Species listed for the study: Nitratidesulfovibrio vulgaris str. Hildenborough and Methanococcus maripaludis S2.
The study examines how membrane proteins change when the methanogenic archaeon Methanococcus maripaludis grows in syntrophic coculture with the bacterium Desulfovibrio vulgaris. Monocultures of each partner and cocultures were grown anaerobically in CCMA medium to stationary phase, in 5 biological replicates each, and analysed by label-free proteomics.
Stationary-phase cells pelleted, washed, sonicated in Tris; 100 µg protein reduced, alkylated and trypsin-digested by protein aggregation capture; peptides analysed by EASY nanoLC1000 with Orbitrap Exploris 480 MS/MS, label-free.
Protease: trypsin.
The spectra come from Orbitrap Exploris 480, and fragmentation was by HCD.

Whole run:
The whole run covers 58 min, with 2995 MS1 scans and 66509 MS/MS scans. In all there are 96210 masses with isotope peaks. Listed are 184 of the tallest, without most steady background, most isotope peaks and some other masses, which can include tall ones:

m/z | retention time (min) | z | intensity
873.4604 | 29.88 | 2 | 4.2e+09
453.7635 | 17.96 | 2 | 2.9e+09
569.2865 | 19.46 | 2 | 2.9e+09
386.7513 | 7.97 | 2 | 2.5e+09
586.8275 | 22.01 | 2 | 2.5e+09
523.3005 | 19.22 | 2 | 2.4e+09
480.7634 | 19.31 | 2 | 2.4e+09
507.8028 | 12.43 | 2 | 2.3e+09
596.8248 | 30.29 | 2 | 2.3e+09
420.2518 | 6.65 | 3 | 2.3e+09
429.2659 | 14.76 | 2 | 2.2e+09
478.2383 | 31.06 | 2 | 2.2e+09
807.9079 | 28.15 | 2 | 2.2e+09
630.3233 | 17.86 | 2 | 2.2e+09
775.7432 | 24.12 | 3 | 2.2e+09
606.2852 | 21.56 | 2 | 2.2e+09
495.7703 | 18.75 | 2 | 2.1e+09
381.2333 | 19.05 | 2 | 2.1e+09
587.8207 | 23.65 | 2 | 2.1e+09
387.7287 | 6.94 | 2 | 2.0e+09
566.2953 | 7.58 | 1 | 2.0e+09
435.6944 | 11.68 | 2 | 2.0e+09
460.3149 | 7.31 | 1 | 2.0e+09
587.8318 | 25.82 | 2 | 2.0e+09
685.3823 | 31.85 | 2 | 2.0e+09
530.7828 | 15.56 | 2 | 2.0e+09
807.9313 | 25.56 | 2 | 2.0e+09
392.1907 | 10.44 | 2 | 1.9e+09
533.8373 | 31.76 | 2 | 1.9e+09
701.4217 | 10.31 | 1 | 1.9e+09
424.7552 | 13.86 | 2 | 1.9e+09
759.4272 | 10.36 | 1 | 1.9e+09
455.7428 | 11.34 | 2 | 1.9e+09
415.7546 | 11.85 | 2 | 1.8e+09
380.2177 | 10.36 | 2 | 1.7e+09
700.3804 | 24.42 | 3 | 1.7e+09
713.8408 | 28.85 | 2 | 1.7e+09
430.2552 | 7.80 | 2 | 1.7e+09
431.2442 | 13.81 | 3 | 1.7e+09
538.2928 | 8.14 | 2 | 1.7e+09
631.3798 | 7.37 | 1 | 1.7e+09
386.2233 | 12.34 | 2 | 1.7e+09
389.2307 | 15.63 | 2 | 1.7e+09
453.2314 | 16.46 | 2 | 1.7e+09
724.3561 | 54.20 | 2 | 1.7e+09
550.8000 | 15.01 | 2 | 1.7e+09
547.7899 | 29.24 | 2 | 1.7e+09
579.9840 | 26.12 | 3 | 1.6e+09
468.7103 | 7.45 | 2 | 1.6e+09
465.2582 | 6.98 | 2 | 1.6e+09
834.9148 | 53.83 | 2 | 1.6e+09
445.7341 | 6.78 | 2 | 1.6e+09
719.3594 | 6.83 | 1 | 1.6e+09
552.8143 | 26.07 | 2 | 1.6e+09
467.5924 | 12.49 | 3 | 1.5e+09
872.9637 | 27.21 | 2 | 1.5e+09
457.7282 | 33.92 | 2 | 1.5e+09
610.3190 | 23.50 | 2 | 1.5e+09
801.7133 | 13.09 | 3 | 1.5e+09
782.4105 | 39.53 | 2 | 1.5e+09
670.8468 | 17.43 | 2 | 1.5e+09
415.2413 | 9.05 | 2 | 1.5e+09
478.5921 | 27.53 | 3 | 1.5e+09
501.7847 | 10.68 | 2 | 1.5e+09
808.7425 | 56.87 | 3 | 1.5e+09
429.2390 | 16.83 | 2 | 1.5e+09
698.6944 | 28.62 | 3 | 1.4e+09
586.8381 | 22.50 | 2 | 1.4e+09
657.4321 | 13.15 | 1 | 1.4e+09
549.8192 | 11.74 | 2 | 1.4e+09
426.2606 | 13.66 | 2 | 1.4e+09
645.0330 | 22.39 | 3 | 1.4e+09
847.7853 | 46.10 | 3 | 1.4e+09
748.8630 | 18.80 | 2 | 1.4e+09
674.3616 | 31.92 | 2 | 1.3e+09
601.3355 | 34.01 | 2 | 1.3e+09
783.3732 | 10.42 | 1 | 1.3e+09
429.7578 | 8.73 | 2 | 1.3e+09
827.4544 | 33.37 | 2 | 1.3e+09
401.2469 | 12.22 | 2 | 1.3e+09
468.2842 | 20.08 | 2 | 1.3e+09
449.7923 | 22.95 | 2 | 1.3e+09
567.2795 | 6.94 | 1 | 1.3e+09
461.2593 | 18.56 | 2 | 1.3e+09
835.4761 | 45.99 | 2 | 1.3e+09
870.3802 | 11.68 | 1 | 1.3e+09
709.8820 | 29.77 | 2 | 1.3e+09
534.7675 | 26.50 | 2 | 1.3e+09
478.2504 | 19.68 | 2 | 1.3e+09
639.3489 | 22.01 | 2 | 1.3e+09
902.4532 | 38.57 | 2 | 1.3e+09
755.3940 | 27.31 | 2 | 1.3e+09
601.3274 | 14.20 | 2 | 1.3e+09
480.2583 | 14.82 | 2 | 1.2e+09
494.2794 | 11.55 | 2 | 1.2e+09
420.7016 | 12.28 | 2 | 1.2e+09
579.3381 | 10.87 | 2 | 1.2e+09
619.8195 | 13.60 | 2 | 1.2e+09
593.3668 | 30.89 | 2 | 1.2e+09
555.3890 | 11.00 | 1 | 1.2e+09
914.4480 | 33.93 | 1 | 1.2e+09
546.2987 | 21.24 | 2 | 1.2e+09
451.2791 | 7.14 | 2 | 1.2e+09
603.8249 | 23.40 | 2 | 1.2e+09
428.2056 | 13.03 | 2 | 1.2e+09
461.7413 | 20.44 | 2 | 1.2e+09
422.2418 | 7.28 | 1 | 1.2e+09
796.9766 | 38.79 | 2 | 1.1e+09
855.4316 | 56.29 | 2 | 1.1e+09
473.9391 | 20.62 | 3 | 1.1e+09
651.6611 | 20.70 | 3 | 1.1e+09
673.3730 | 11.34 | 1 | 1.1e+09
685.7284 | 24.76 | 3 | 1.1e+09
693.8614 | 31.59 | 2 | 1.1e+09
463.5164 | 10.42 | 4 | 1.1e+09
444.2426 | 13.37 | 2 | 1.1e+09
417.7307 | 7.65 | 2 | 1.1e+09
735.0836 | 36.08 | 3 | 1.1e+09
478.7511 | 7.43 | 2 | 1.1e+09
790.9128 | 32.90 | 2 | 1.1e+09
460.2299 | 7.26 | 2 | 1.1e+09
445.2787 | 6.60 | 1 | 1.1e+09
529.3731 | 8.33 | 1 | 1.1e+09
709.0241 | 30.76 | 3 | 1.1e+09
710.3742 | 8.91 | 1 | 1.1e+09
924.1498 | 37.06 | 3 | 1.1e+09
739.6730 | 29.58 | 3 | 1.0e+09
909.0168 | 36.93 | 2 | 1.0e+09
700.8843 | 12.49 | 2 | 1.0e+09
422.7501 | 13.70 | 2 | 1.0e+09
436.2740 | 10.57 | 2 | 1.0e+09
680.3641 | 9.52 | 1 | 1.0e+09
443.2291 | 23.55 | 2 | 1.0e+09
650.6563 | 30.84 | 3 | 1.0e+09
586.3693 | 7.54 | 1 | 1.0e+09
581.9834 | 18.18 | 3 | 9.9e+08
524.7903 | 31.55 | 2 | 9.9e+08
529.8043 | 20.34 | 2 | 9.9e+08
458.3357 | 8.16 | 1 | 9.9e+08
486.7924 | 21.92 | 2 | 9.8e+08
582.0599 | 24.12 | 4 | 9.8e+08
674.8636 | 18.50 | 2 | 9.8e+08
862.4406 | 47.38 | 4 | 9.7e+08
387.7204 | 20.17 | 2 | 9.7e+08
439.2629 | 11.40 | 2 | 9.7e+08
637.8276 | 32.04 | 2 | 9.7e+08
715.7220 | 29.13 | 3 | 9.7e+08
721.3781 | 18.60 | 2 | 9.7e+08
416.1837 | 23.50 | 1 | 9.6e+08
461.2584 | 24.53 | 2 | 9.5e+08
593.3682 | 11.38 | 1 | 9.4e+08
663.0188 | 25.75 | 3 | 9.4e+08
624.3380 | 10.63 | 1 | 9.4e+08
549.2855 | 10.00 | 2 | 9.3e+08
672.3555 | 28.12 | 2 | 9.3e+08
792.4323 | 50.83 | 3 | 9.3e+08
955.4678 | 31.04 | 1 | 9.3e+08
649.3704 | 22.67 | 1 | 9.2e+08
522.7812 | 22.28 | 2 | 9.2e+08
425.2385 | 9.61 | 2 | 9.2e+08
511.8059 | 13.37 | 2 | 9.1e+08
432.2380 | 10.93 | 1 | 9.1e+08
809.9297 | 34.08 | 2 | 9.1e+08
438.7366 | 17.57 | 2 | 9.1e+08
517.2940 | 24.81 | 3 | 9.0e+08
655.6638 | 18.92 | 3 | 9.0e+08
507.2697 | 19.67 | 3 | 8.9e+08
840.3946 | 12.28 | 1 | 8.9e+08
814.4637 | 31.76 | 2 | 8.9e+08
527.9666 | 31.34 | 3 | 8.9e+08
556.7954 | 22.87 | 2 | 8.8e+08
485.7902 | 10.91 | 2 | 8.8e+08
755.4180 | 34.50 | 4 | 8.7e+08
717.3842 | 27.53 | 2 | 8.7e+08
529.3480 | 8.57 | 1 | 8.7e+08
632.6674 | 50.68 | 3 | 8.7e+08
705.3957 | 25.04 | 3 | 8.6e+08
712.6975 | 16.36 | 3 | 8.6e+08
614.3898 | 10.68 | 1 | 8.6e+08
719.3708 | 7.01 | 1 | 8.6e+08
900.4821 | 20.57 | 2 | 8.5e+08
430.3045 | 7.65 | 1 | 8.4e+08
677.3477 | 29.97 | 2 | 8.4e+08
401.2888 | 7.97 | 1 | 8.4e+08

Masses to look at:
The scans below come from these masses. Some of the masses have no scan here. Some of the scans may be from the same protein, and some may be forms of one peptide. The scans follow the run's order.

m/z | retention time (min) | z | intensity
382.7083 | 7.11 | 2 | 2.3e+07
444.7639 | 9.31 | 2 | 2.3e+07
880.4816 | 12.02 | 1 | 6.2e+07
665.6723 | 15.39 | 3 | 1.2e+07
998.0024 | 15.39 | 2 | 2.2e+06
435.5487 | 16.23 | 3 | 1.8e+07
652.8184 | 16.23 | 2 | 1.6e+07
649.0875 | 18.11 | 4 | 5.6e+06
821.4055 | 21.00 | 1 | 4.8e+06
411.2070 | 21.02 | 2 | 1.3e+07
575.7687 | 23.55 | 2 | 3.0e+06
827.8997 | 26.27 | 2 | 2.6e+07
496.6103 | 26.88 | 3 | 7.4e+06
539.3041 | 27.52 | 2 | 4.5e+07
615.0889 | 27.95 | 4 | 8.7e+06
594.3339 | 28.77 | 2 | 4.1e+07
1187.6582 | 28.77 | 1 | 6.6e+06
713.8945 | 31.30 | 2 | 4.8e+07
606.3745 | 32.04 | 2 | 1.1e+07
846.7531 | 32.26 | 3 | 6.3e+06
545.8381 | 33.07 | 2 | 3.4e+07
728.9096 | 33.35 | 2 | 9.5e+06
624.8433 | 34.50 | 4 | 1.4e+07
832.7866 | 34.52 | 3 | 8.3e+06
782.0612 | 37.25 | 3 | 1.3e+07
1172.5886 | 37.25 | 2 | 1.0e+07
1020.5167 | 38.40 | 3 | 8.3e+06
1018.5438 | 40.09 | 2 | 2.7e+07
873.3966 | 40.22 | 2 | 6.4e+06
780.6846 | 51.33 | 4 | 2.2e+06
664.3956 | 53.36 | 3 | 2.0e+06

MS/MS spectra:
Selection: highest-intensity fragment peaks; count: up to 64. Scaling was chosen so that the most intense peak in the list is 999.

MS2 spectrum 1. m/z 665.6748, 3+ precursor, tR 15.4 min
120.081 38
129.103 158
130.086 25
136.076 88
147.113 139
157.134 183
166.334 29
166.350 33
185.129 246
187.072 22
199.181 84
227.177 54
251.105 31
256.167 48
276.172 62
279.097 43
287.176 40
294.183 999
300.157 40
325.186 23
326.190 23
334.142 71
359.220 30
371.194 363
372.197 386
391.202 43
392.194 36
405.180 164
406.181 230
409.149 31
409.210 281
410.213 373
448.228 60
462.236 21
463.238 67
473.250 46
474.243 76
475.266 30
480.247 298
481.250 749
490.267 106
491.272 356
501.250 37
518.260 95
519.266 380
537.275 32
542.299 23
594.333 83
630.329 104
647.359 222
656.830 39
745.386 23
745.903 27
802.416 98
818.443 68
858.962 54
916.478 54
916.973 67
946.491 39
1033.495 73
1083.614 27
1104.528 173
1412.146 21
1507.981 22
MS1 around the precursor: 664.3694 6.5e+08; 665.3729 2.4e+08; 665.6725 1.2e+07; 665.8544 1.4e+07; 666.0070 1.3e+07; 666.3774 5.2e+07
Fragment assignments: y4 (475.27), y7 (818.44), y9 (1083.61), y9(2+) (542.30), y12(2+) (745.39), y13(2+) (802.42), y14(2+) (858.96), y15(2+) (916.48), b2 (279.10), a2 (251.11), immonium Y (136.08), y15(2+) M+1 (916.97)
What it could be:
* YDINDYKHKTELTAQR (fairly confident)

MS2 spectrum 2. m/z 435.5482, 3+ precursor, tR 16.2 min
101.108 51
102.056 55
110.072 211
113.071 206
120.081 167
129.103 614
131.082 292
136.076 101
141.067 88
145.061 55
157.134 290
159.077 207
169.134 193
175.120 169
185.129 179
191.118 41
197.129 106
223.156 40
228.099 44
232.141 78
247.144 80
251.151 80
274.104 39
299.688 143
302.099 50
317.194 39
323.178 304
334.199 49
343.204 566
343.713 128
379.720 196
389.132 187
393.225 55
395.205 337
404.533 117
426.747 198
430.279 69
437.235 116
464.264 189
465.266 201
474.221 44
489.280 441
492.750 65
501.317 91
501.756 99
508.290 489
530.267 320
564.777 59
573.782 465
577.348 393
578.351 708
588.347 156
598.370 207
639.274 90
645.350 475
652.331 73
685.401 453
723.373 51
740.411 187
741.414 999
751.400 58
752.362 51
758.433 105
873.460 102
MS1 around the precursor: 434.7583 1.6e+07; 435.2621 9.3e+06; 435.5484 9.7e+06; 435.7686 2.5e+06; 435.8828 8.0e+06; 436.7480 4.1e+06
Fragment assignments: y1 (175.12), y2 (232.14), y3 (395.21), y4 (508.29), y5 (645.35), y5(2+) (323.18), y6 (758.43), y6(2+) (379.72), y7 (873.46), y7(2+) (437.24), y8(2+) (501.76), y9(2+) (530.27), y10(2+) (573.78), b2 (159.08), y6-17 (741.41), y8-18(2+) (492.75), y10-18(2+) (564.78), b2-18 (141.07), b3-18 (228.10), a2 (131.08), int SG (145.06), int IH-28 (223.16), int IH (251.15), int SGE (274.10), int GED (302.10), int SGED (389.13), immonium E (102.06), immonium H (110.07), immonium Y (136.08)
What it could be:
* GTSGEDIHIYGR (confident)
Another precursor seems to contribute: KYLAFAR/2 at m/z 434.76, with y3 (393.23), y4 (464.26), y5 (577.35), y6 (740.41)

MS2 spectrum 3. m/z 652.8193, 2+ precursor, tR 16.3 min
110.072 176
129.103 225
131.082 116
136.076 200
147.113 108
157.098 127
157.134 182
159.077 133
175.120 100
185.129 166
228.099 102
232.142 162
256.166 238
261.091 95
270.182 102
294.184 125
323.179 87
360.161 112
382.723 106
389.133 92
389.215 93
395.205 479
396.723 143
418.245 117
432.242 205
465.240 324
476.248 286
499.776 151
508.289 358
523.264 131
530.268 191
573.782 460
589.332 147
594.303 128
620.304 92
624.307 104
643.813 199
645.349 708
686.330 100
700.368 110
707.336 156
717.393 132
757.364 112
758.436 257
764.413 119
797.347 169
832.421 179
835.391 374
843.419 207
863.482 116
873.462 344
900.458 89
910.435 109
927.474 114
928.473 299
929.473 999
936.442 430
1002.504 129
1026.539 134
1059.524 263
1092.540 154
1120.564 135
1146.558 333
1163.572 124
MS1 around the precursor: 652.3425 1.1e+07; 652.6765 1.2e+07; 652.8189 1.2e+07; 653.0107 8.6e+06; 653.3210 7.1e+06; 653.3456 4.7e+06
The same neutral mass as scan 2, in a different charge state and at about the same time. Shared peaks include that scan's y2, y3, y4, y5, y6, y7, y9(2+) and y10(2+).
Fragment assignments: y1 (175.12), y2 (232.14), y3 (395.21), y4 (508.29), y5 (645.35), y6 (758.44), y7 (873.46), y8 (1002.50), y9 (1059.52), y9(2+) (530.27), y10 (1146.56), y10(2+) (573.78), y11(2+) (624.31), b2 (159.08), b8 (797.35), b9 (910.44), b3-18 (228.10), a2 (131.08), precursor-18(2+) (643.81), int SGED (389.13), immonium H (110.07), immonium Y (136.08)
What it could be:
* GTSGEDIHIYGR (confident)
Another precursor seems to contribute: VGLADKAHAYPDQLSGGQK/3 at m/z 652.34, with y1 (147.11), b2 (157.10), b3 (270.18), y4 (389.22), y5 (476.25), y6 (589.33), y7 (717.39), y8 (832.42), b9 (863.48), y9 (929.47), b10 (1026.54), y10 (1092.54), y11 (1163.57)

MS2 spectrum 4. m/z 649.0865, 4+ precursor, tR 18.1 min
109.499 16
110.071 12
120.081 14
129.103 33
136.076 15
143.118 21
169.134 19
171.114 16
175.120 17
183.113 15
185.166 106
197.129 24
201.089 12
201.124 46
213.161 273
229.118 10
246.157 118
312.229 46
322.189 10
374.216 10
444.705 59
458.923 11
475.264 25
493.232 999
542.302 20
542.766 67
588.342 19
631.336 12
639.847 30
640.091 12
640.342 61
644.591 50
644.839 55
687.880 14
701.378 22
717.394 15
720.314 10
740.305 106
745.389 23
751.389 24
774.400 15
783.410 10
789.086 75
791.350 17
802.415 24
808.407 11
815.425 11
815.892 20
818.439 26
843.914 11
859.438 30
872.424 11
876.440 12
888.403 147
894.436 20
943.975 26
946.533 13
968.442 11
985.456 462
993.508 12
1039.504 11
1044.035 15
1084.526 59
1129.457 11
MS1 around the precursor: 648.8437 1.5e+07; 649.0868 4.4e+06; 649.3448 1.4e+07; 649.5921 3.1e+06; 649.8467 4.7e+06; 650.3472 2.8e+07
Relative to scan 1, this peptide measures about 598.31 Da heavier. The peaks in common include scan 1's y4, y7, y9(2+), y12(2+) and y13(2+).
Fragment assignments: y1 (175.12), y3 (374.22), y4 (475.26), y6 (717.39), y7 (818.44), y8 (946.53), y9(2+) (542.30), y11(2+) (687.88), y11(3+) (458.92), y12(2+) (745.39), y13(2+) (802.42), y18(3+) (751.39), y19(3+) (789.09), b2 (229.12), b7-18 (859.44), b13-17(2+) (815.89), a2 (201.12), precursor-18(4+) (644.59), precursor-17(4+) (644.84), immonium H (110.07), immonium Y (136.08)
What it could be:
* EVITRYDINDYKHKTELTAQR (fairly confident)
Another precursor seems to contribute: VIVPPANNMDAR/2 at m/z 648.84, with b2 (213.16), y2 (246.16), b3 (312.23), y6 (720.31), y7 (791.35), y8 (888.40), y9 (985.46), y10 (1084.53)

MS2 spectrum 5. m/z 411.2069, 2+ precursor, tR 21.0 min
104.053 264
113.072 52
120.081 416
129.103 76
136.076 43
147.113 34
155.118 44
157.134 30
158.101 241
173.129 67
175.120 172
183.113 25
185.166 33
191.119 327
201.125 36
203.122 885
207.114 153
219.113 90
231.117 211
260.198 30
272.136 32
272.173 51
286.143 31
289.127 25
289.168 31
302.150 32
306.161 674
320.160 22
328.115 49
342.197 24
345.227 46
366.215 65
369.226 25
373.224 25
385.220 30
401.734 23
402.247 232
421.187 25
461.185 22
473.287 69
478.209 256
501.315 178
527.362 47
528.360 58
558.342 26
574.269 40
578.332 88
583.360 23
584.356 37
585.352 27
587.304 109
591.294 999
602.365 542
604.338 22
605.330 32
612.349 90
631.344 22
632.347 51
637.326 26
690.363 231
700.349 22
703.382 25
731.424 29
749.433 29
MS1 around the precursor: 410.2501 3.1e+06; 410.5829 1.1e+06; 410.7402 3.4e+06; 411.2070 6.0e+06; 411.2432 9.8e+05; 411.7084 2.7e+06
Fragment assignments: y1 (175.12), y2 (306.16), y3 (421.19), y4 (478.21), y5 (591.29), y6 (690.36), b2 (231.12), y4-17 (461.19), y5-17 (574.27), a2 (203.12), int LGD (286.14), immonium M (104.05)
What it could be:
* MVLGDMR (confident)

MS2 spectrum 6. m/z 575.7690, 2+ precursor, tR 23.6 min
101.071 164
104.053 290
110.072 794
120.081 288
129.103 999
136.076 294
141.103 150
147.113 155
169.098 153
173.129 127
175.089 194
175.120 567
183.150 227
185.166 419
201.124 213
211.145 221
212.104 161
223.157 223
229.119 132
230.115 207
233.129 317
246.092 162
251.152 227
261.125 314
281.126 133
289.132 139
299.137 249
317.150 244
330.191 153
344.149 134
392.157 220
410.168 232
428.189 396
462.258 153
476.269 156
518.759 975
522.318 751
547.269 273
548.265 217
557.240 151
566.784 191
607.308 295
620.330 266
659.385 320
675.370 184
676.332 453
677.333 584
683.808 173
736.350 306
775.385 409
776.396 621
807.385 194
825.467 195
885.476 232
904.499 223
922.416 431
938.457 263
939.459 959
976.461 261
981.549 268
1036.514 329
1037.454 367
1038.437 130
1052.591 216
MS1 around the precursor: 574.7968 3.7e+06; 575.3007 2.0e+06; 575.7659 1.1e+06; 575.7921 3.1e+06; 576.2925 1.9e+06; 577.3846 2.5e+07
Fragment assignments: y1 (175.12), y4 (476.27), y5 (607.31), y6 (736.35), y7 (807.39), y8 (922.42), y9 (1037.45), b2 (229.12), b3 (344.15), y2-17 (289.13), a2 (201.12), immonium M (104.05)
What it could be:
* LDDAEMAVMR (confident)

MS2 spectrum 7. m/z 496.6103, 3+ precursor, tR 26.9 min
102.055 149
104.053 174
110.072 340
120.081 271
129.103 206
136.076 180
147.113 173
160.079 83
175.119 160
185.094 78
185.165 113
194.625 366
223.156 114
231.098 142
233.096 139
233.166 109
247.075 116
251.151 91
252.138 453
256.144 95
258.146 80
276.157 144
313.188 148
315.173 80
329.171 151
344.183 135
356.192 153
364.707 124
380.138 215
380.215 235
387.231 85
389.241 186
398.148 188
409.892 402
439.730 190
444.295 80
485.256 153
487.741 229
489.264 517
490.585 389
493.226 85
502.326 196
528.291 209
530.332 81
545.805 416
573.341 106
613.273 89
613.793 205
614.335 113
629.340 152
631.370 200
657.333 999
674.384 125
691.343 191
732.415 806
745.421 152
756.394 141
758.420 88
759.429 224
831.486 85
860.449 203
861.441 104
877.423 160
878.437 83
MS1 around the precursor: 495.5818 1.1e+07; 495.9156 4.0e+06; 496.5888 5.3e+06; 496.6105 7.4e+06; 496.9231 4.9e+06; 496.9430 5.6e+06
Fragment assignments: y1 (147.11), y2 (276.16), y3 (389.24), y4 (502.33), y5 (631.37), y6 (732.42), y7 (831.49), b5 (528.29), b6 (657.33), b6(2+) (329.17), y1-18 (129.10), y2-18 (258.15), a6 (629.34), int TEI (344.18), immonium E (102.06)
What it could be:
* SGRLNEVTEILEK (confident)

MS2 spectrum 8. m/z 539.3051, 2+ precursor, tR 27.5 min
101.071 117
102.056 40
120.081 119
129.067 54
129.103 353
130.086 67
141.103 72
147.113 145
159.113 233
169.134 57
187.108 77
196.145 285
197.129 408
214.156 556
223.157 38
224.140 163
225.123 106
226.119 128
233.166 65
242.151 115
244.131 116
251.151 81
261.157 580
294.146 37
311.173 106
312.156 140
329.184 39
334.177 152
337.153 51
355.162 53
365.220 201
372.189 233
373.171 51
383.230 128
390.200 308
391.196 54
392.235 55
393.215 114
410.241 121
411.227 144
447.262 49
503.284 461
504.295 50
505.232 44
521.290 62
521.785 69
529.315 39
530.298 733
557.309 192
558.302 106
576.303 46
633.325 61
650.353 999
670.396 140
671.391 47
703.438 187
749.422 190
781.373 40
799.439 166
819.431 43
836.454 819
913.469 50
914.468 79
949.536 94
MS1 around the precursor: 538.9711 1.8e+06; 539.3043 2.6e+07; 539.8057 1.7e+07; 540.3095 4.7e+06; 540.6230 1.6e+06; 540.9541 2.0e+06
Fragment assignments: y1 (147.11), y2 (261.16), y3 (390.20), y4 (503.28), y5 (650.35), y6 (749.42), y7 (836.45), y8 (949.54), b2 (242.15), b3 (329.18), y1-18 (129.10), y1-17 (130.09), y2-17 (244.13), y3-18 (372.19), y3-17 (373.17), y5-17 (633.33), y7-17 (819.43), b2-18 (224.14), b2-17 (225.12), b3-18 (311.17), b3-17 (312.16), b4-18 (410.24), b4-17 (411.23), b5-18 (557.31), b6-18 (670.40), b7-18 (799.44), b8-17 (914.47), a1 (101.07), a2 (214.16), precursor-18(2+) (530.30), int SV-28 (159.11), int SV (187.11), int SVF (334.18), int LSVF (447.26), immonium E (102.06), immonium F (120.08)
What it could be:
* QLSVFLENK (tentative)
* QISVFLENK (tentative)
Leucine and isoleucine cannot be told apart here.

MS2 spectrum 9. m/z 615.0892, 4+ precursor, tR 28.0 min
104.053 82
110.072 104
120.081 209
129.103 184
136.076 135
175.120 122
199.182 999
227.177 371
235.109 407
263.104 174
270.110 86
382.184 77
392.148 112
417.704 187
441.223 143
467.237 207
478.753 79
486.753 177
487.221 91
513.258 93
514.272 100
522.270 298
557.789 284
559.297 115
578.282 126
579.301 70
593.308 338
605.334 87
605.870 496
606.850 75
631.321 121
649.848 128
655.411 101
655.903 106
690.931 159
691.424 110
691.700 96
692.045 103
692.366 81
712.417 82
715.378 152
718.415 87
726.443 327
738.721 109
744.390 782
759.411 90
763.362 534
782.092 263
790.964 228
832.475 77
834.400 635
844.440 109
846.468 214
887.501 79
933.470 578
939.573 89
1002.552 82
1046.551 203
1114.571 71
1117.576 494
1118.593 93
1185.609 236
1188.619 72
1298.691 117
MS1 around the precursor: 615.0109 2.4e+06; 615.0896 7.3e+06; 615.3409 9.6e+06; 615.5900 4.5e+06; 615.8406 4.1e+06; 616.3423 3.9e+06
Fragment assignments: y1 (175.12), y3 (441.22), y4 (578.28), y6 (763.36), y6(2+) (382.18), y7 (834.40), y7(2+) (417.70), y8 (933.47), y8(2+) (467.24), y9 (1046.55), y10(2+) (559.30), y11 (1188.62), y19(3+) (691.70), y20(3+) (715.38), y21(3+) (744.39), y22(3+) (782.09), b2 (227.18), b9 (939.57), a2 (199.18), immonium M (104.05), immonium H (110.07)
What it could be:
* ILSASTRPIMQAAAIVAGQHHER (confident)

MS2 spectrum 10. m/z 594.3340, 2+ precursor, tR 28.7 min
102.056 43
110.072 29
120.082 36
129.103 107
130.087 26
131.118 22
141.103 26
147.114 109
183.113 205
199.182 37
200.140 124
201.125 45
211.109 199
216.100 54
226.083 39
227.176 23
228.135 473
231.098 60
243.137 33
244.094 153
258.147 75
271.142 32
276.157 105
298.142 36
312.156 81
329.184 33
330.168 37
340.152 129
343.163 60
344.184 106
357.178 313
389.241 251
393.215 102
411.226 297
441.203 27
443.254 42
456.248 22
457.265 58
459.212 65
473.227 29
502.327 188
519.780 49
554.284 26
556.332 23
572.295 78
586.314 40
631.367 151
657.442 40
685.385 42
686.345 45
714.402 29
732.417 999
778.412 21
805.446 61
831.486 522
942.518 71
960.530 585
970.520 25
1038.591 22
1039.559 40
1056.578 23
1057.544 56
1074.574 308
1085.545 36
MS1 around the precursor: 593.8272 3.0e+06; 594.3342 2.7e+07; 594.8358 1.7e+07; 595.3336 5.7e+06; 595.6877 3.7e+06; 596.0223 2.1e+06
Relative to scan 7, the neutral mass is about 300.16 Da lighter. The peaks in common include that scan's y1, y2, y3, y4, y5, y6 and y7. Moved by the same mass: that scan's b5 to 228.14 (b2 here), b6 to 357.18 (b3 here).
Fragment assignments: y1 (147.11), y2 (276.16), y3 (389.24), y4 (502.33), y5 (631.37), y6 (732.42), y7 (831.49), y8 (960.53), y9 (1074.57), b2 (228.14), b3 (357.18), b4 (456.25), b6 (686.35), y1-18 (129.10), y1-17 (130.09), y2-18 (258.15), y6-18 (714.40), y8-18 (942.52), y9-17 (1057.54), b2-17 (211.11), b3-17 (340.15), a2 (200.14), a3 (329.18), int VT-18 (183.11), int IL-28 (199.18), int VT (201.13), int NE-28 (216.10), int NE-18 (226.08), int IL (227.18), int TE (231.10), int EI (243.14), int NE (244.09), int EVT-18 (312.16), int EVT (330.17), int NEV (343.16), int TEI (344.18), int VTEI (443.25), int TEIL (457.27), int EVTE (459.21), immonium E (102.06)
What it could be:
* LNEVTEILEK (confident)

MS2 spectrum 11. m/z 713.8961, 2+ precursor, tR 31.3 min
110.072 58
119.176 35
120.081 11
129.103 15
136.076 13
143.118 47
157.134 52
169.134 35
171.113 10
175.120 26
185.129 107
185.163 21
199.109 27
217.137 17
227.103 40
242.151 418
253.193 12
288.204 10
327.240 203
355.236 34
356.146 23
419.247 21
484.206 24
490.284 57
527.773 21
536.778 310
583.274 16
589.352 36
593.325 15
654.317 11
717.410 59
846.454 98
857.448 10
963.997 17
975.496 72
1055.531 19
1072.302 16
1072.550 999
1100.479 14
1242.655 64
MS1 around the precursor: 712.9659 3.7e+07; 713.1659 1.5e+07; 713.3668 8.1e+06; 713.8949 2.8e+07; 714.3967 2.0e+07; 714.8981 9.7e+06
Fragment assignments: y1 (175.12), y2 (288.20), y3 (419.25), y4 (490.28), y5 (589.35), y6 (717.41), y7 (846.45), y8 (975.50), y9 (1072.55), y9(2+) (536.78), y10(2+) (593.33), y11 (1242.66), b2 (185.13), b3 (242.15), b4 (355.24), y9-17 (1055.53), y9-18(2+) (527.77), a2 (157.13), a4 (327.24), int GL-28 (143.12), int GL (171.11), int PE-28 (199.11), int PE (227.10), int PEE (356.15), int PEEQ (484.21), int PEEQV (583.27), int PEEQVA (654.32)
What it could be:
* LAGLPEEQVAMLR (confident)

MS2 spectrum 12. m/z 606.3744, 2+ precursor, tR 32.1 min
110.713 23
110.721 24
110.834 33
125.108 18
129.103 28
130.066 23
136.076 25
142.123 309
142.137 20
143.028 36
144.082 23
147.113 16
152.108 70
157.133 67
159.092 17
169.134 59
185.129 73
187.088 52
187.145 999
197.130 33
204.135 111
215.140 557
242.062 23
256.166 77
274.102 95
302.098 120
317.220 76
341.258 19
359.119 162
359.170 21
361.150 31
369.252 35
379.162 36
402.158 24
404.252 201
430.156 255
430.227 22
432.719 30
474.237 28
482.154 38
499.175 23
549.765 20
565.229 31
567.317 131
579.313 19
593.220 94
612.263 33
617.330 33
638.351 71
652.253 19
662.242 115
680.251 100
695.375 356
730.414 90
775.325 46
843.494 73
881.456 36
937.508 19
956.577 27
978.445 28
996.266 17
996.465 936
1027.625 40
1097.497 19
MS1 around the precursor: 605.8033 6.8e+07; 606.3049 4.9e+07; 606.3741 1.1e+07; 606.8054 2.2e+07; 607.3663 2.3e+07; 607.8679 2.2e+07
Fragment assignments: y1 (147.11), y5 (617.33), y6 (730.41), y7 (843.49), y8 (956.58), y9 (1027.63), b2 (185.13), b3 (256.17), b4 (369.25), y1-18 (129.10), a2 (157.13), a4 (341.26)
What it could be:
* LAALLLDNIQK (fairly confident)

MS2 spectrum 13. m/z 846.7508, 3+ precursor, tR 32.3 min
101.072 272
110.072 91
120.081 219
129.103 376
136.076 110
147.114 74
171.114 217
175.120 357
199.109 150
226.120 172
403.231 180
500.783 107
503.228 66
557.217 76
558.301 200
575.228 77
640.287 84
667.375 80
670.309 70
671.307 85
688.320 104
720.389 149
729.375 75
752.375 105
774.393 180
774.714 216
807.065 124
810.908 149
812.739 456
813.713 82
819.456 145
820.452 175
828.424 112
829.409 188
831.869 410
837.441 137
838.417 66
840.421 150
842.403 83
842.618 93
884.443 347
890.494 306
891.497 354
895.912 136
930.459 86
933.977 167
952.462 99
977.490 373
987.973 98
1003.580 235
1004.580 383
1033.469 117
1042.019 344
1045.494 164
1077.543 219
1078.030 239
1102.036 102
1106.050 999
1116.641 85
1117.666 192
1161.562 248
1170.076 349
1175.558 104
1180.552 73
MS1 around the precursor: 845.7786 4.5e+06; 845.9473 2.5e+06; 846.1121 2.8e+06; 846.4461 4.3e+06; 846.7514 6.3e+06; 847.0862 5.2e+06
Fragment assignments: y1 (175.12), y3 (403.23), y8(2+) (500.78), y9(2+) (558.30), y12(2+) (729.38), y13(2+) (810.91), y14(2+) (884.44), y15(2+) (933.98), y16(2+) (977.49), y17(2+) (1042.02), y18(2+) (1077.54), y19(2+) (1106.05), y20(2+) (1170.08), y21(3+) (812.74), b2 (199.11), b7 (671.31), b11-18 (1161.56), a2 (171.11), precursor-18(3+) (840.42), int PQ (226.12), immonium Q (101.07), immonium F (120.08), immonium Y (136.08)
What it could be:
* TPQGAESVFYVQDDRVINDLDR selected as M+1 (confident)

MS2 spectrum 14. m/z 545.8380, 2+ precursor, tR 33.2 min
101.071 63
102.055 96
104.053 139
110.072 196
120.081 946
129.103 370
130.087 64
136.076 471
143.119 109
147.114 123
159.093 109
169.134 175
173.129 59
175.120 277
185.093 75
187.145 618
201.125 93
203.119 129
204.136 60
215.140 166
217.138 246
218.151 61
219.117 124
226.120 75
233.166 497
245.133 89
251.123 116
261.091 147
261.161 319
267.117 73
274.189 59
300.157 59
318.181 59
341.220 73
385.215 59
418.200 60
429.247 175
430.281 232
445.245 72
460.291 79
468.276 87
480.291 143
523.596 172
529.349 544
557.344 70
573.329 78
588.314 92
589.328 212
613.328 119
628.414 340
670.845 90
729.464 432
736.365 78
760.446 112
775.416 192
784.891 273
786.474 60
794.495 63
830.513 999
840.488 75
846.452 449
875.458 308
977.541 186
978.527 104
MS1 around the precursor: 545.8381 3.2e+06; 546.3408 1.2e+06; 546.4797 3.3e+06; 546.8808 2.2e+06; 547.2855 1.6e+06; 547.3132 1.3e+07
Fragment assignments: y1 (175.12), y4 (430.28), y5 (529.35), y6 (628.41), y7 (729.46), y8 (830.51), b2 (261.16), y9-18(2+) (480.29), b4-18 (445.25), a2 (233.17), int VVAA (341.22), immonium F (120.08)
What it could be:
* LFTTVVAALR (confident)

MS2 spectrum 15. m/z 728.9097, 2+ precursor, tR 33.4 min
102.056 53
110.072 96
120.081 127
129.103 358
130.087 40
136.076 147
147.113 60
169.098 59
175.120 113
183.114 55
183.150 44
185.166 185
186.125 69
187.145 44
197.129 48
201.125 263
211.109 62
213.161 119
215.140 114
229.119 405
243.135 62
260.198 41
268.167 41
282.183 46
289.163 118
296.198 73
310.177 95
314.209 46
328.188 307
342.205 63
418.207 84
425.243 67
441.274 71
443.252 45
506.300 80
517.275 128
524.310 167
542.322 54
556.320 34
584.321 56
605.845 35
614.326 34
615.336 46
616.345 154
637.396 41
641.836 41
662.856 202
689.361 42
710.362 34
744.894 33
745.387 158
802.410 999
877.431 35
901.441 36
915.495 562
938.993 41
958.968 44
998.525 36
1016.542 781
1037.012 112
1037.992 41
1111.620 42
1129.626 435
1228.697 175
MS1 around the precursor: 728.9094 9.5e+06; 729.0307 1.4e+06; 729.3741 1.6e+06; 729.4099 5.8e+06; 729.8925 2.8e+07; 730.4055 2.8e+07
Fragment assignments: y1 (175.12), y2 (289.16), y3 (418.21), y4 (517.28), y5 (616.35), y6 (745.39), y7 (802.41), y8 (915.50), y9 (1016.54), y10 (1129.63), y11 (1228.70), b2 (229.12), b3 (328.19), b4 (441.27), b5 (542.32), y9-18 (998.53), y10-18 (1111.62), y11-18(2+) (605.85), b2-18 (211.11), b3-18 (310.18), b5-18 (524.31), b6-18 (637.40), a1 (102.06), a2 (201.13), int VL-28 (185.17), int LT-28 (187.15), int LT-18 (197.13), int VL (213.16), int LT (215.14), int VLT-18 (296.20), int VLT (314.21)
What it could be:
* EVVLTLGEVVENR (confident)

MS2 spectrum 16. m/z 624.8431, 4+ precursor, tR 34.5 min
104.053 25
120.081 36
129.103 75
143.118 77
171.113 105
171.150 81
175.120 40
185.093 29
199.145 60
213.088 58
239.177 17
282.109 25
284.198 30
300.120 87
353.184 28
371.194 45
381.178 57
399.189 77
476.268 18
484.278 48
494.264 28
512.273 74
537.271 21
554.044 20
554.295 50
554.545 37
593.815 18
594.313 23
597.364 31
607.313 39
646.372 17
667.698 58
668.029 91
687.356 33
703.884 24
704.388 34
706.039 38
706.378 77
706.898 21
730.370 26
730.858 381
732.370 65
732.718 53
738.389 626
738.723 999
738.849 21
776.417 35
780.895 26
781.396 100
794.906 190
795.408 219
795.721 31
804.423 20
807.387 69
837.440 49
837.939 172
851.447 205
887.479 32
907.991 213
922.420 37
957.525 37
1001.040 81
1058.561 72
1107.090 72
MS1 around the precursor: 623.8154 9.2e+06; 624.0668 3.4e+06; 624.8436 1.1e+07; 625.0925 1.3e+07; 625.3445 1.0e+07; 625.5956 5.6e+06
Relative to scan 6, the neutral mass is about 1345.82 Da heavier. The peaks in common include scan 6's y1, y4, y5, y7 and y8.
Fragment assignments: y1 (175.12), y4 (476.27), y5 (607.31), y7 (807.39), y8 (922.42), y13(2+) (730.86), y14(2+) (794.91), y15(2+) (851.45), y16(2+) (907.99), y17(2+) (957.53), y18(2+) (1001.04), y18(3+) (667.70), y19(2+) (1058.56), y19(3+) (706.04), y20(2+) (1107.09), y20(3+) (738.39), y20(4+) (554.04), b2 (171.11), b3 (284.20), a2 (143.12), int PD-28 (185.09), int PD (213.09), int PDS-18 (282.11), int PDS (300.12), int PDSV (399.19), int PDSVL (512.27), immonium M (104.05), y20(4+) M+1 (554.30), y20(4+) M+2 (554.55), y18(3+) M+1 (668.03), y19(3+) M+1 (706.38), y20(3+) M+1 (738.72), y14(2+) M+1 (795.41)
What it could be:
* IGIPDSVLLKPGRLDDAEMAVMR (confident)

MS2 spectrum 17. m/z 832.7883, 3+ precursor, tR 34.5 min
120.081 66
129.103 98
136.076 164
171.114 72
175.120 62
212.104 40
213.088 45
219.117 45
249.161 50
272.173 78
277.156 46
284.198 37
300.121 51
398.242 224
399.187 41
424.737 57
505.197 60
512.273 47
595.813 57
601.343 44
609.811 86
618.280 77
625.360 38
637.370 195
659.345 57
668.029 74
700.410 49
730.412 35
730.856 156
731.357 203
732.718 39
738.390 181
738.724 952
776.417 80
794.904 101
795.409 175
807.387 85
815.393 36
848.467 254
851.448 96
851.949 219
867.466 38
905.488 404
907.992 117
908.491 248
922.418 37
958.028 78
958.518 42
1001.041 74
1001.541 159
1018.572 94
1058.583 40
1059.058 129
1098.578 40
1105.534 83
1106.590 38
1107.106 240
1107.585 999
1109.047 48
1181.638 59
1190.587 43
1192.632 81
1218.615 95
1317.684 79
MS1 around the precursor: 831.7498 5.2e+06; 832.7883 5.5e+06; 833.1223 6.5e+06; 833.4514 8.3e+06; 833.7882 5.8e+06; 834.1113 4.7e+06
The same neutral mass as scan 16, in a different charge state and at about the same time. Shared peaks include scan 16's y7, y8, y13(2+), y14(2+), y15(2+), y16(2+), y18(2+) and y20(3+).
Fragment assignments: y1 (175.12), y7 (807.39), y8 (922.42), y13(2+) (730.86), y14(2+) (794.90), y15(2+) (851.45), y16(2+) (907.99), y18(2+) (1001.04), y20(3+) (738.39), b2 (171.11), b3 (284.20), y13(2+) M+1 (731.36), y14(2+) M+1 (795.41), y16(2+) M+1 (908.49), y18(2+) M+1 (1001.54)
What it could be:
* IGIPDSVLLKPGRLDDAEMAVMR (fairly confident)

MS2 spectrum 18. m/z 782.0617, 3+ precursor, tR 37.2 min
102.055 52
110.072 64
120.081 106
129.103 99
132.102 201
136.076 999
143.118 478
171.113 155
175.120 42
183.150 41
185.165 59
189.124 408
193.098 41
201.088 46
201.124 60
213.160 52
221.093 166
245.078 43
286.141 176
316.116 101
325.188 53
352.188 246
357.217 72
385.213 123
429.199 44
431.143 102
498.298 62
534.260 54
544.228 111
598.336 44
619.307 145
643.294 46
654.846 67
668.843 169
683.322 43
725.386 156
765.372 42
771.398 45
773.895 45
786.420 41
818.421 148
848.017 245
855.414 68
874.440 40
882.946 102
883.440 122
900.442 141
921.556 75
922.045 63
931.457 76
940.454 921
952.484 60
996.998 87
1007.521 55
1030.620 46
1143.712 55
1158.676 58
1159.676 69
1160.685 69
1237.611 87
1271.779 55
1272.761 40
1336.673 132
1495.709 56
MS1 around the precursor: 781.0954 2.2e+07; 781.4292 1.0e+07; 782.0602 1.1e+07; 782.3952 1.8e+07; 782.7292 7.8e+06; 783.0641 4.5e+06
Fragment assignments: y1 (132.10), y2 (189.12), y3 (352.19), b2 (171.11), b3 (286.14), b4 (385.21), b5 (498.30), b9 (1007.52), b11 (1237.61), b11(2+) (619.31), b12 (1336.67), b12(2+) (668.84), b13(2+) (725.39), b15(2+) (818.42), b16(2+) (882.95), b17(2+) (940.45), b18(2+) (997.00), b14-18(2+) (773.90), b17-18(2+) (931.46), a2 (143.12), a4 (357.22), int VL-28 (185.17), int YG-28 (193.10), int AE (201.09), int VL (213.16), int YG (221.09), int ED (245.08), int DAE (316.12), int LDAE (429.20), int DAED (431.14), immonium E (102.06), immonium H (110.07), immonium Y (136.08), b16(2+) M+1 (883.44)
What it could be:
* GIDVLKEHDTEVLDAEDIYGI (confident)

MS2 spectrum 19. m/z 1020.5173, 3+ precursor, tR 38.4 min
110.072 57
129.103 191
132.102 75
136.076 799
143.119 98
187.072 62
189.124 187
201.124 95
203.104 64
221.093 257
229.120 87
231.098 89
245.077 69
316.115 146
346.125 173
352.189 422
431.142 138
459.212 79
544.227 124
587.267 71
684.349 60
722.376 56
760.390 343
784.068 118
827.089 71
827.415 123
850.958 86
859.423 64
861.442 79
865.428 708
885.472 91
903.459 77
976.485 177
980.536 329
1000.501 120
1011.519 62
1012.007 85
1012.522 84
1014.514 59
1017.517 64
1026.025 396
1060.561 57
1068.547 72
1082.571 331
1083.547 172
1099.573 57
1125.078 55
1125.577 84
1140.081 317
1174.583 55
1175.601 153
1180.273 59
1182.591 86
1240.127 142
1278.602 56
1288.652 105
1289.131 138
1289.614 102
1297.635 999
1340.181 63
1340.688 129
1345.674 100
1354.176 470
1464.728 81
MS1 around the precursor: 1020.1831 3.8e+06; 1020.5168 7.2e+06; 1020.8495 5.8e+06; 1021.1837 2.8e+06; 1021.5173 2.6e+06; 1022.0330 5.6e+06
Fragment assignments: y1 (132.10), y2 (189.12), y3 (352.19), b2 (231.10), b3 (346.13), b4 (459.21), b5 (587.27), b8 (885.47), b9 (1000.50), b10 (1099.57), b15(2+) (861.44), b17(2+) (976.49), b18(2+) (1026.03), b19(2+) (1082.57), b20(2+) (1140.08), b21(2+) (1175.60), b22(2+) (1240.13), b23(2+) (1297.64), b24(2+) (1354.18), b16-17(2+) (903.46), b18-17(2+) (1017.52), b23-17(2+) (1289.13), b24-17(2+) (1345.67), a2 (203.10), precursor-17(3+) (1014.51), int DA (187.07), int DI-28 (201.12), int YG (221.09), int DI (229.12), int ED (245.08), int DAE (316.12), int DAED (431.14), immonium H (110.07), immonium Y (136.08)
What it could be:
* TEDIQKGIDVLKEHDTEVLDAEDIYGI selected as M+1 (confident)

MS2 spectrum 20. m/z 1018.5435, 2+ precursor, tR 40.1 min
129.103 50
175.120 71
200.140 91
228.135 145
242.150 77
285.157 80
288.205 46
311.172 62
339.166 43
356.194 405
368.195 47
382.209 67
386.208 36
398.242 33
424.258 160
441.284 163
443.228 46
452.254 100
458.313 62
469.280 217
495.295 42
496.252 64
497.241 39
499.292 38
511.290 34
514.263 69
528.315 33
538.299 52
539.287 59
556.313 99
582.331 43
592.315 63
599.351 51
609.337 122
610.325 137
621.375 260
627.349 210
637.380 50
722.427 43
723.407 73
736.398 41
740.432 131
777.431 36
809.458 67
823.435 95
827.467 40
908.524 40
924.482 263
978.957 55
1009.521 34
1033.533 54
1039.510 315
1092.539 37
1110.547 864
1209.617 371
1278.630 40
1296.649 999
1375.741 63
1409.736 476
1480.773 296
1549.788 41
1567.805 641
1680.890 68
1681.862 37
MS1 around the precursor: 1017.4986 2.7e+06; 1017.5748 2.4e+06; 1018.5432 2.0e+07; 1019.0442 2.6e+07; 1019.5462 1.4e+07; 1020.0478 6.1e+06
Fragment assignments: y1 (175.12), y2 (288.21), y4 (458.31), y5 (621.38), y6 (736.40), y7 (823.44), y8 (924.48), y9 (1039.51), y10 (1110.55), y11 (1209.62), y12 (1296.65), y13 (1409.74), y14 (1480.77), y15 (1567.81), y16 (1680.89), b3 (242.15), b4 (356.19), b5 (469.28), b6 (556.31), b7 (627.35), b8 (740.43), b9 (827.47), y4-17 (441.28), y10-18 (1092.54), y12-18 (1278.63), y15-18 (1549.79), b4-17 (339.17), b5-17 (452.25), b6-18 (538.30), b6-17 (539.29), b7-18 (609.34), b7-17 (610.33), b8-18 (722.43), b8-17 (723.41), b9-18 (809.46), b10-18 (908.52), a6 (528.32), a7 (599.35), int IN-28 (200.14), int IN (228.14), int GIN (285.16), int NISA (386.21), int GINI (398.24)
What it could be:
* AGINISALSVADTSDYGILR (confident)

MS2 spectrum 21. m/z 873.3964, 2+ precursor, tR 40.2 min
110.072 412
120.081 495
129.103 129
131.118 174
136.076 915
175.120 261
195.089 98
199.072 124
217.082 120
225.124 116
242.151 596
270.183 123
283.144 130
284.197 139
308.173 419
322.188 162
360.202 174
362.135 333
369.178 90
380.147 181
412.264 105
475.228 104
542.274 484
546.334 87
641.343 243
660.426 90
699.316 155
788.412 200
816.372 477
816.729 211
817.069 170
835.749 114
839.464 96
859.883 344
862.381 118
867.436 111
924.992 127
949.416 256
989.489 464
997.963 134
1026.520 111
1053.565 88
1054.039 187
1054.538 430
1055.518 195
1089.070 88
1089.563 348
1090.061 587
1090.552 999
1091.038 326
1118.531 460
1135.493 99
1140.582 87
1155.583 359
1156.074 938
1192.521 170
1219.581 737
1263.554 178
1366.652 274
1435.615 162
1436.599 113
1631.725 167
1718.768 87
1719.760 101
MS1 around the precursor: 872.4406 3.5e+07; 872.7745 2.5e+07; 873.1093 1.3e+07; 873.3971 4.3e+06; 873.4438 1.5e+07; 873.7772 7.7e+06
Fragment assignments: y1 (175.12), y2 (322.19), y4 (542.27), y5 (641.34), y6 (788.41), y8 (989.49), y9 (1118.53), y10 (1219.58), y11 (1366.65), b2 (217.08), b3 (380.15), b2-18 (199.07), b3-18 (362.14), immonium F (120.08), immonium Y (136.08)
What it could be:
* ESYFTENSFVGYFR (confident)
Another precursor seems to contribute: LQIGLVYISPVGDAGWSYSHDQGR/3 at m/z 873.44, with b2 (242.15), y3 (360.20), y4 (475.23), y6 (699.32), y7 (862.38), y8 (949.42), y9 (1135.49), y10 (1192.52), y11 (1263.55), y15 (1631.73), y16 (1718.77)

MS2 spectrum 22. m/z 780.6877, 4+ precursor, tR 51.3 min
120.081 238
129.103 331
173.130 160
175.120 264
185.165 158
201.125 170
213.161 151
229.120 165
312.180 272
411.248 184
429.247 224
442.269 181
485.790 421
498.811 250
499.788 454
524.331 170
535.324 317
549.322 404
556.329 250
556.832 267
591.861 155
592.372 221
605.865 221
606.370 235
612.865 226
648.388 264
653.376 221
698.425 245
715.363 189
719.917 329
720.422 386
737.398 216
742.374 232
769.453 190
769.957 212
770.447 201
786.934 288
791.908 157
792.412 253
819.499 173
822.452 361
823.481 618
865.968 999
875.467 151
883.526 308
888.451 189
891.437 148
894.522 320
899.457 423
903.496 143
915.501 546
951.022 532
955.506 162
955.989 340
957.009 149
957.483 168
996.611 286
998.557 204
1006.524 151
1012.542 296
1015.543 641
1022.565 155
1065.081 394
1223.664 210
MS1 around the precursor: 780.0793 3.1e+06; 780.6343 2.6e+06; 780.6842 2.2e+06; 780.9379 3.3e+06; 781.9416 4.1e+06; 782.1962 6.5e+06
Fragment assignments: y1 (175.12), y2 (312.18), y3 (411.25), y4 (524.33), y5 (653.38), y7 (823.48), y8 (894.52), y9 (1022.57), y11 (1223.66), y13(2+) (742.37), y14(2+) (791.91), y17(2+) (955.51), b9 (998.56), b9(2+) (499.79), b10(2+) (549.32), b11(2+) (605.87), b13(2+) (719.92), b14(2+) (769.45), b11(2+) M+1 (606.37), b13(2+) M+1 (720.42), b14(2+) M+1 (769.96), y14(2+) M+1 (792.41)
What it could be:
* LRDSKDVALVLLDVVMESNQAGLELVHR (fairly confident)

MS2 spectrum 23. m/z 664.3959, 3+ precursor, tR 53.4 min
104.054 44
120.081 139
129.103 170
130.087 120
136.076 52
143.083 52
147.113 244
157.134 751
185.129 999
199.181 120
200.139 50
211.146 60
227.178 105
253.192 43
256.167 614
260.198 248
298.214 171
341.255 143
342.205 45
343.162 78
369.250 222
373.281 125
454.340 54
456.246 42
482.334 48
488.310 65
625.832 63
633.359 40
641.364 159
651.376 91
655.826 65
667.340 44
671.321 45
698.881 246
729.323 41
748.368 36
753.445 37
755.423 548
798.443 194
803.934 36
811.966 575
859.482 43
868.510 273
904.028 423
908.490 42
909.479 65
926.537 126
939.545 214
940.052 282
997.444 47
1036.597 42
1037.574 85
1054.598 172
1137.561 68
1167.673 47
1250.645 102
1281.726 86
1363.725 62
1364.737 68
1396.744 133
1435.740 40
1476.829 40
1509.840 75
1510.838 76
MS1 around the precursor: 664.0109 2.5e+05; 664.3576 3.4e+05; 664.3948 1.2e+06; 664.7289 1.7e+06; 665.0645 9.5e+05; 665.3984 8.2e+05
Compared with scan 12, this peptide measures about 779.43 Da heavier. The peaks in common include scan 12's b2, b3, b4 and y1. Shifted by that mass: that scan's y5 to 1396.74 (y11 here), y6 to 1509.84 (y12 here).
Fragment assignments: y1 (147.11), y2 (260.20), y3 (373.28), y4 (488.31), y5 (651.38), y6 (798.44), y7 (926.54), y8 (1054.60), y9 (1167.67), y10 (1281.73), y10(2+) (641.36), y11 (1396.74), y11(2+) (698.88), y12 (1509.84), y12(2+) (755.42), y13(2+) (811.97), y14(2+) (868.51), y15(2+) (904.03), y16(2+) (939.55), b2 (185.13), b3 (256.17), b4 (369.25), b5 (482.33), y1-18 (129.10), y1-17 (130.09), y5-18 (633.36), y8-18 (1036.60), y8-17 (1037.57), a2 (157.13), a4 (341.26), a5 (454.34), int AA (143.08), int LL-28 (199.18), int LL (227.18), int ALL (298.21), int LLD (342.21), int LDN (343.16), int LLDN (456.25), immonium F (120.08), immonium Y (136.08), y16(2+) M+1 (940.05), y12 M+1 (1510.84)
What it could be:
* LAALLLDNIQKFYDILK (confident)

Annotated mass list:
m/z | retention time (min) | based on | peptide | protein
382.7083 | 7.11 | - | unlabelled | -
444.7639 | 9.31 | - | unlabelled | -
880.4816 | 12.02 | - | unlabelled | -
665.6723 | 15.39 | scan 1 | YDINDYKHKTELTAQR | Response regulator (Q72E57)
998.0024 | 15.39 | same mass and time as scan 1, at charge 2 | YDINDYKHKTELTAQR | Response regulator (Q72E57)
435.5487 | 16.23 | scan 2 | GTSGEDIHIYGR | Response regulator (Q72E57)
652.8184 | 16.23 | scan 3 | GTSGEDIHIYGR | Response regulator (Q72E57)
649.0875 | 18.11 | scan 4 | EVITRYDINDYKHKTELTAQR | Response regulator (Q72E57)
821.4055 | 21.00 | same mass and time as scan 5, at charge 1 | MVLGDMR | Response regulator (Q72E57)
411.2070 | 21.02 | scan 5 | MVLGDMR | Response regulator (Q72E57)
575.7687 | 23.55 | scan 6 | LDDAEMAVMR | Response regulator (Q72E57)
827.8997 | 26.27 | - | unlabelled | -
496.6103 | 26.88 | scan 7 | SGRLNEVTEILEK | Acetohydroxyacid synthase small subunit Related (Q6LZB3)
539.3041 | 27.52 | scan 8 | QLSVFLENK (I or L uncertain) | Acetohydroxyacid synthase small subunit Related (Q6LZB3)
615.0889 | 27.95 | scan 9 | ILSASTRPIMQAAAIVAGQHHER | Response regulator (Q72E57)
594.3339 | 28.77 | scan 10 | LNEVTEILEK | Acetohydroxyacid synthase small subunit Related (Q6LZB3)
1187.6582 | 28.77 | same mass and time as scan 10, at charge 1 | LNEVTEILEK | Acetohydroxyacid synthase small subunit Related (Q6LZB3)
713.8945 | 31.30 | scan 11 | LAGLPEEQVAMLR | Response regulator (Q72E57)
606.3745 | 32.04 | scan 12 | LAALLLDNIQK | Response regulator (Q72E57)
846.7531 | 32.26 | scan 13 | TPQGAESVFYVQDDRVINDLDR selected as M+1 | Response regulator (Q72E57)
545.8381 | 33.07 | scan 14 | LFTTVVAALR | Response regulator (Q72E57)
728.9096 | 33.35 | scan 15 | EVVLTLGEVVENR | Response regulator (Q72E57)
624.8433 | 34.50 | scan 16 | IGIPDSVLLKPGRLDDAEMAVMR | Response regulator (Q72E57)
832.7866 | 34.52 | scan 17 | IGIPDSVLLKPGRLDDAEMAVMR | Response regulator (Q72E57)
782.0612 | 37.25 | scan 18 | GIDVLKEHDTEVLDAEDIYGI | Acetohydroxyacid synthase small subunit Related (Q6LZB3)
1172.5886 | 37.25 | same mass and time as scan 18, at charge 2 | GIDVLKEHDTEVLDAEDIYGI | Acetohydroxyacid synthase small subunit Related (Q6LZB3)
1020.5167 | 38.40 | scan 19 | TEDIQKGIDVLKEHDTEVLDAEDIYGI selected as M+1 | Acetohydroxyacid synthase small subunit Related (Q6LZB3)
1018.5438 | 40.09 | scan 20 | AGINISALSVADTSDYGILR | Acetohydroxyacid synthase small subunit Related (Q6LZB3)
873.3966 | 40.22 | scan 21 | ESYFTENSFVGYFR | Response regulator (Q72E57)
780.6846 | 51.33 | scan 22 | LRDSKDVALVLLDVVMESNQAGLELVHR | Response regulator (Q72E57)
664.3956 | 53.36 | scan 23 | LAALLLDNIQKFYDILK | Response regulator (Q72E57)

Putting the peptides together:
- Scans 1, 2, 3, 4, 5, 6, 9, 11, 12, 13, 14, 15, 16, 17, 21, 22 and 23: 15 peptides of Response regulator (DVU_0722, Q72E57, Nitratidesulfovibrio vulgaris). These scans cover residues 43-49, 70-97, 123-153, 260-295, 324-336, 357-369, 380-402, 411-433, 442-453 and 495-511 of its 518 residues.
- Scans 7, 8, 10, 18, 19 and 20: 6 peptides of Acetohydroxyacid synthase small subunit Related (MMP0716, Q6LZB3, Methanococcus maripaludis). These scans cover residues 5-46 and 115-141 of its 141 residues.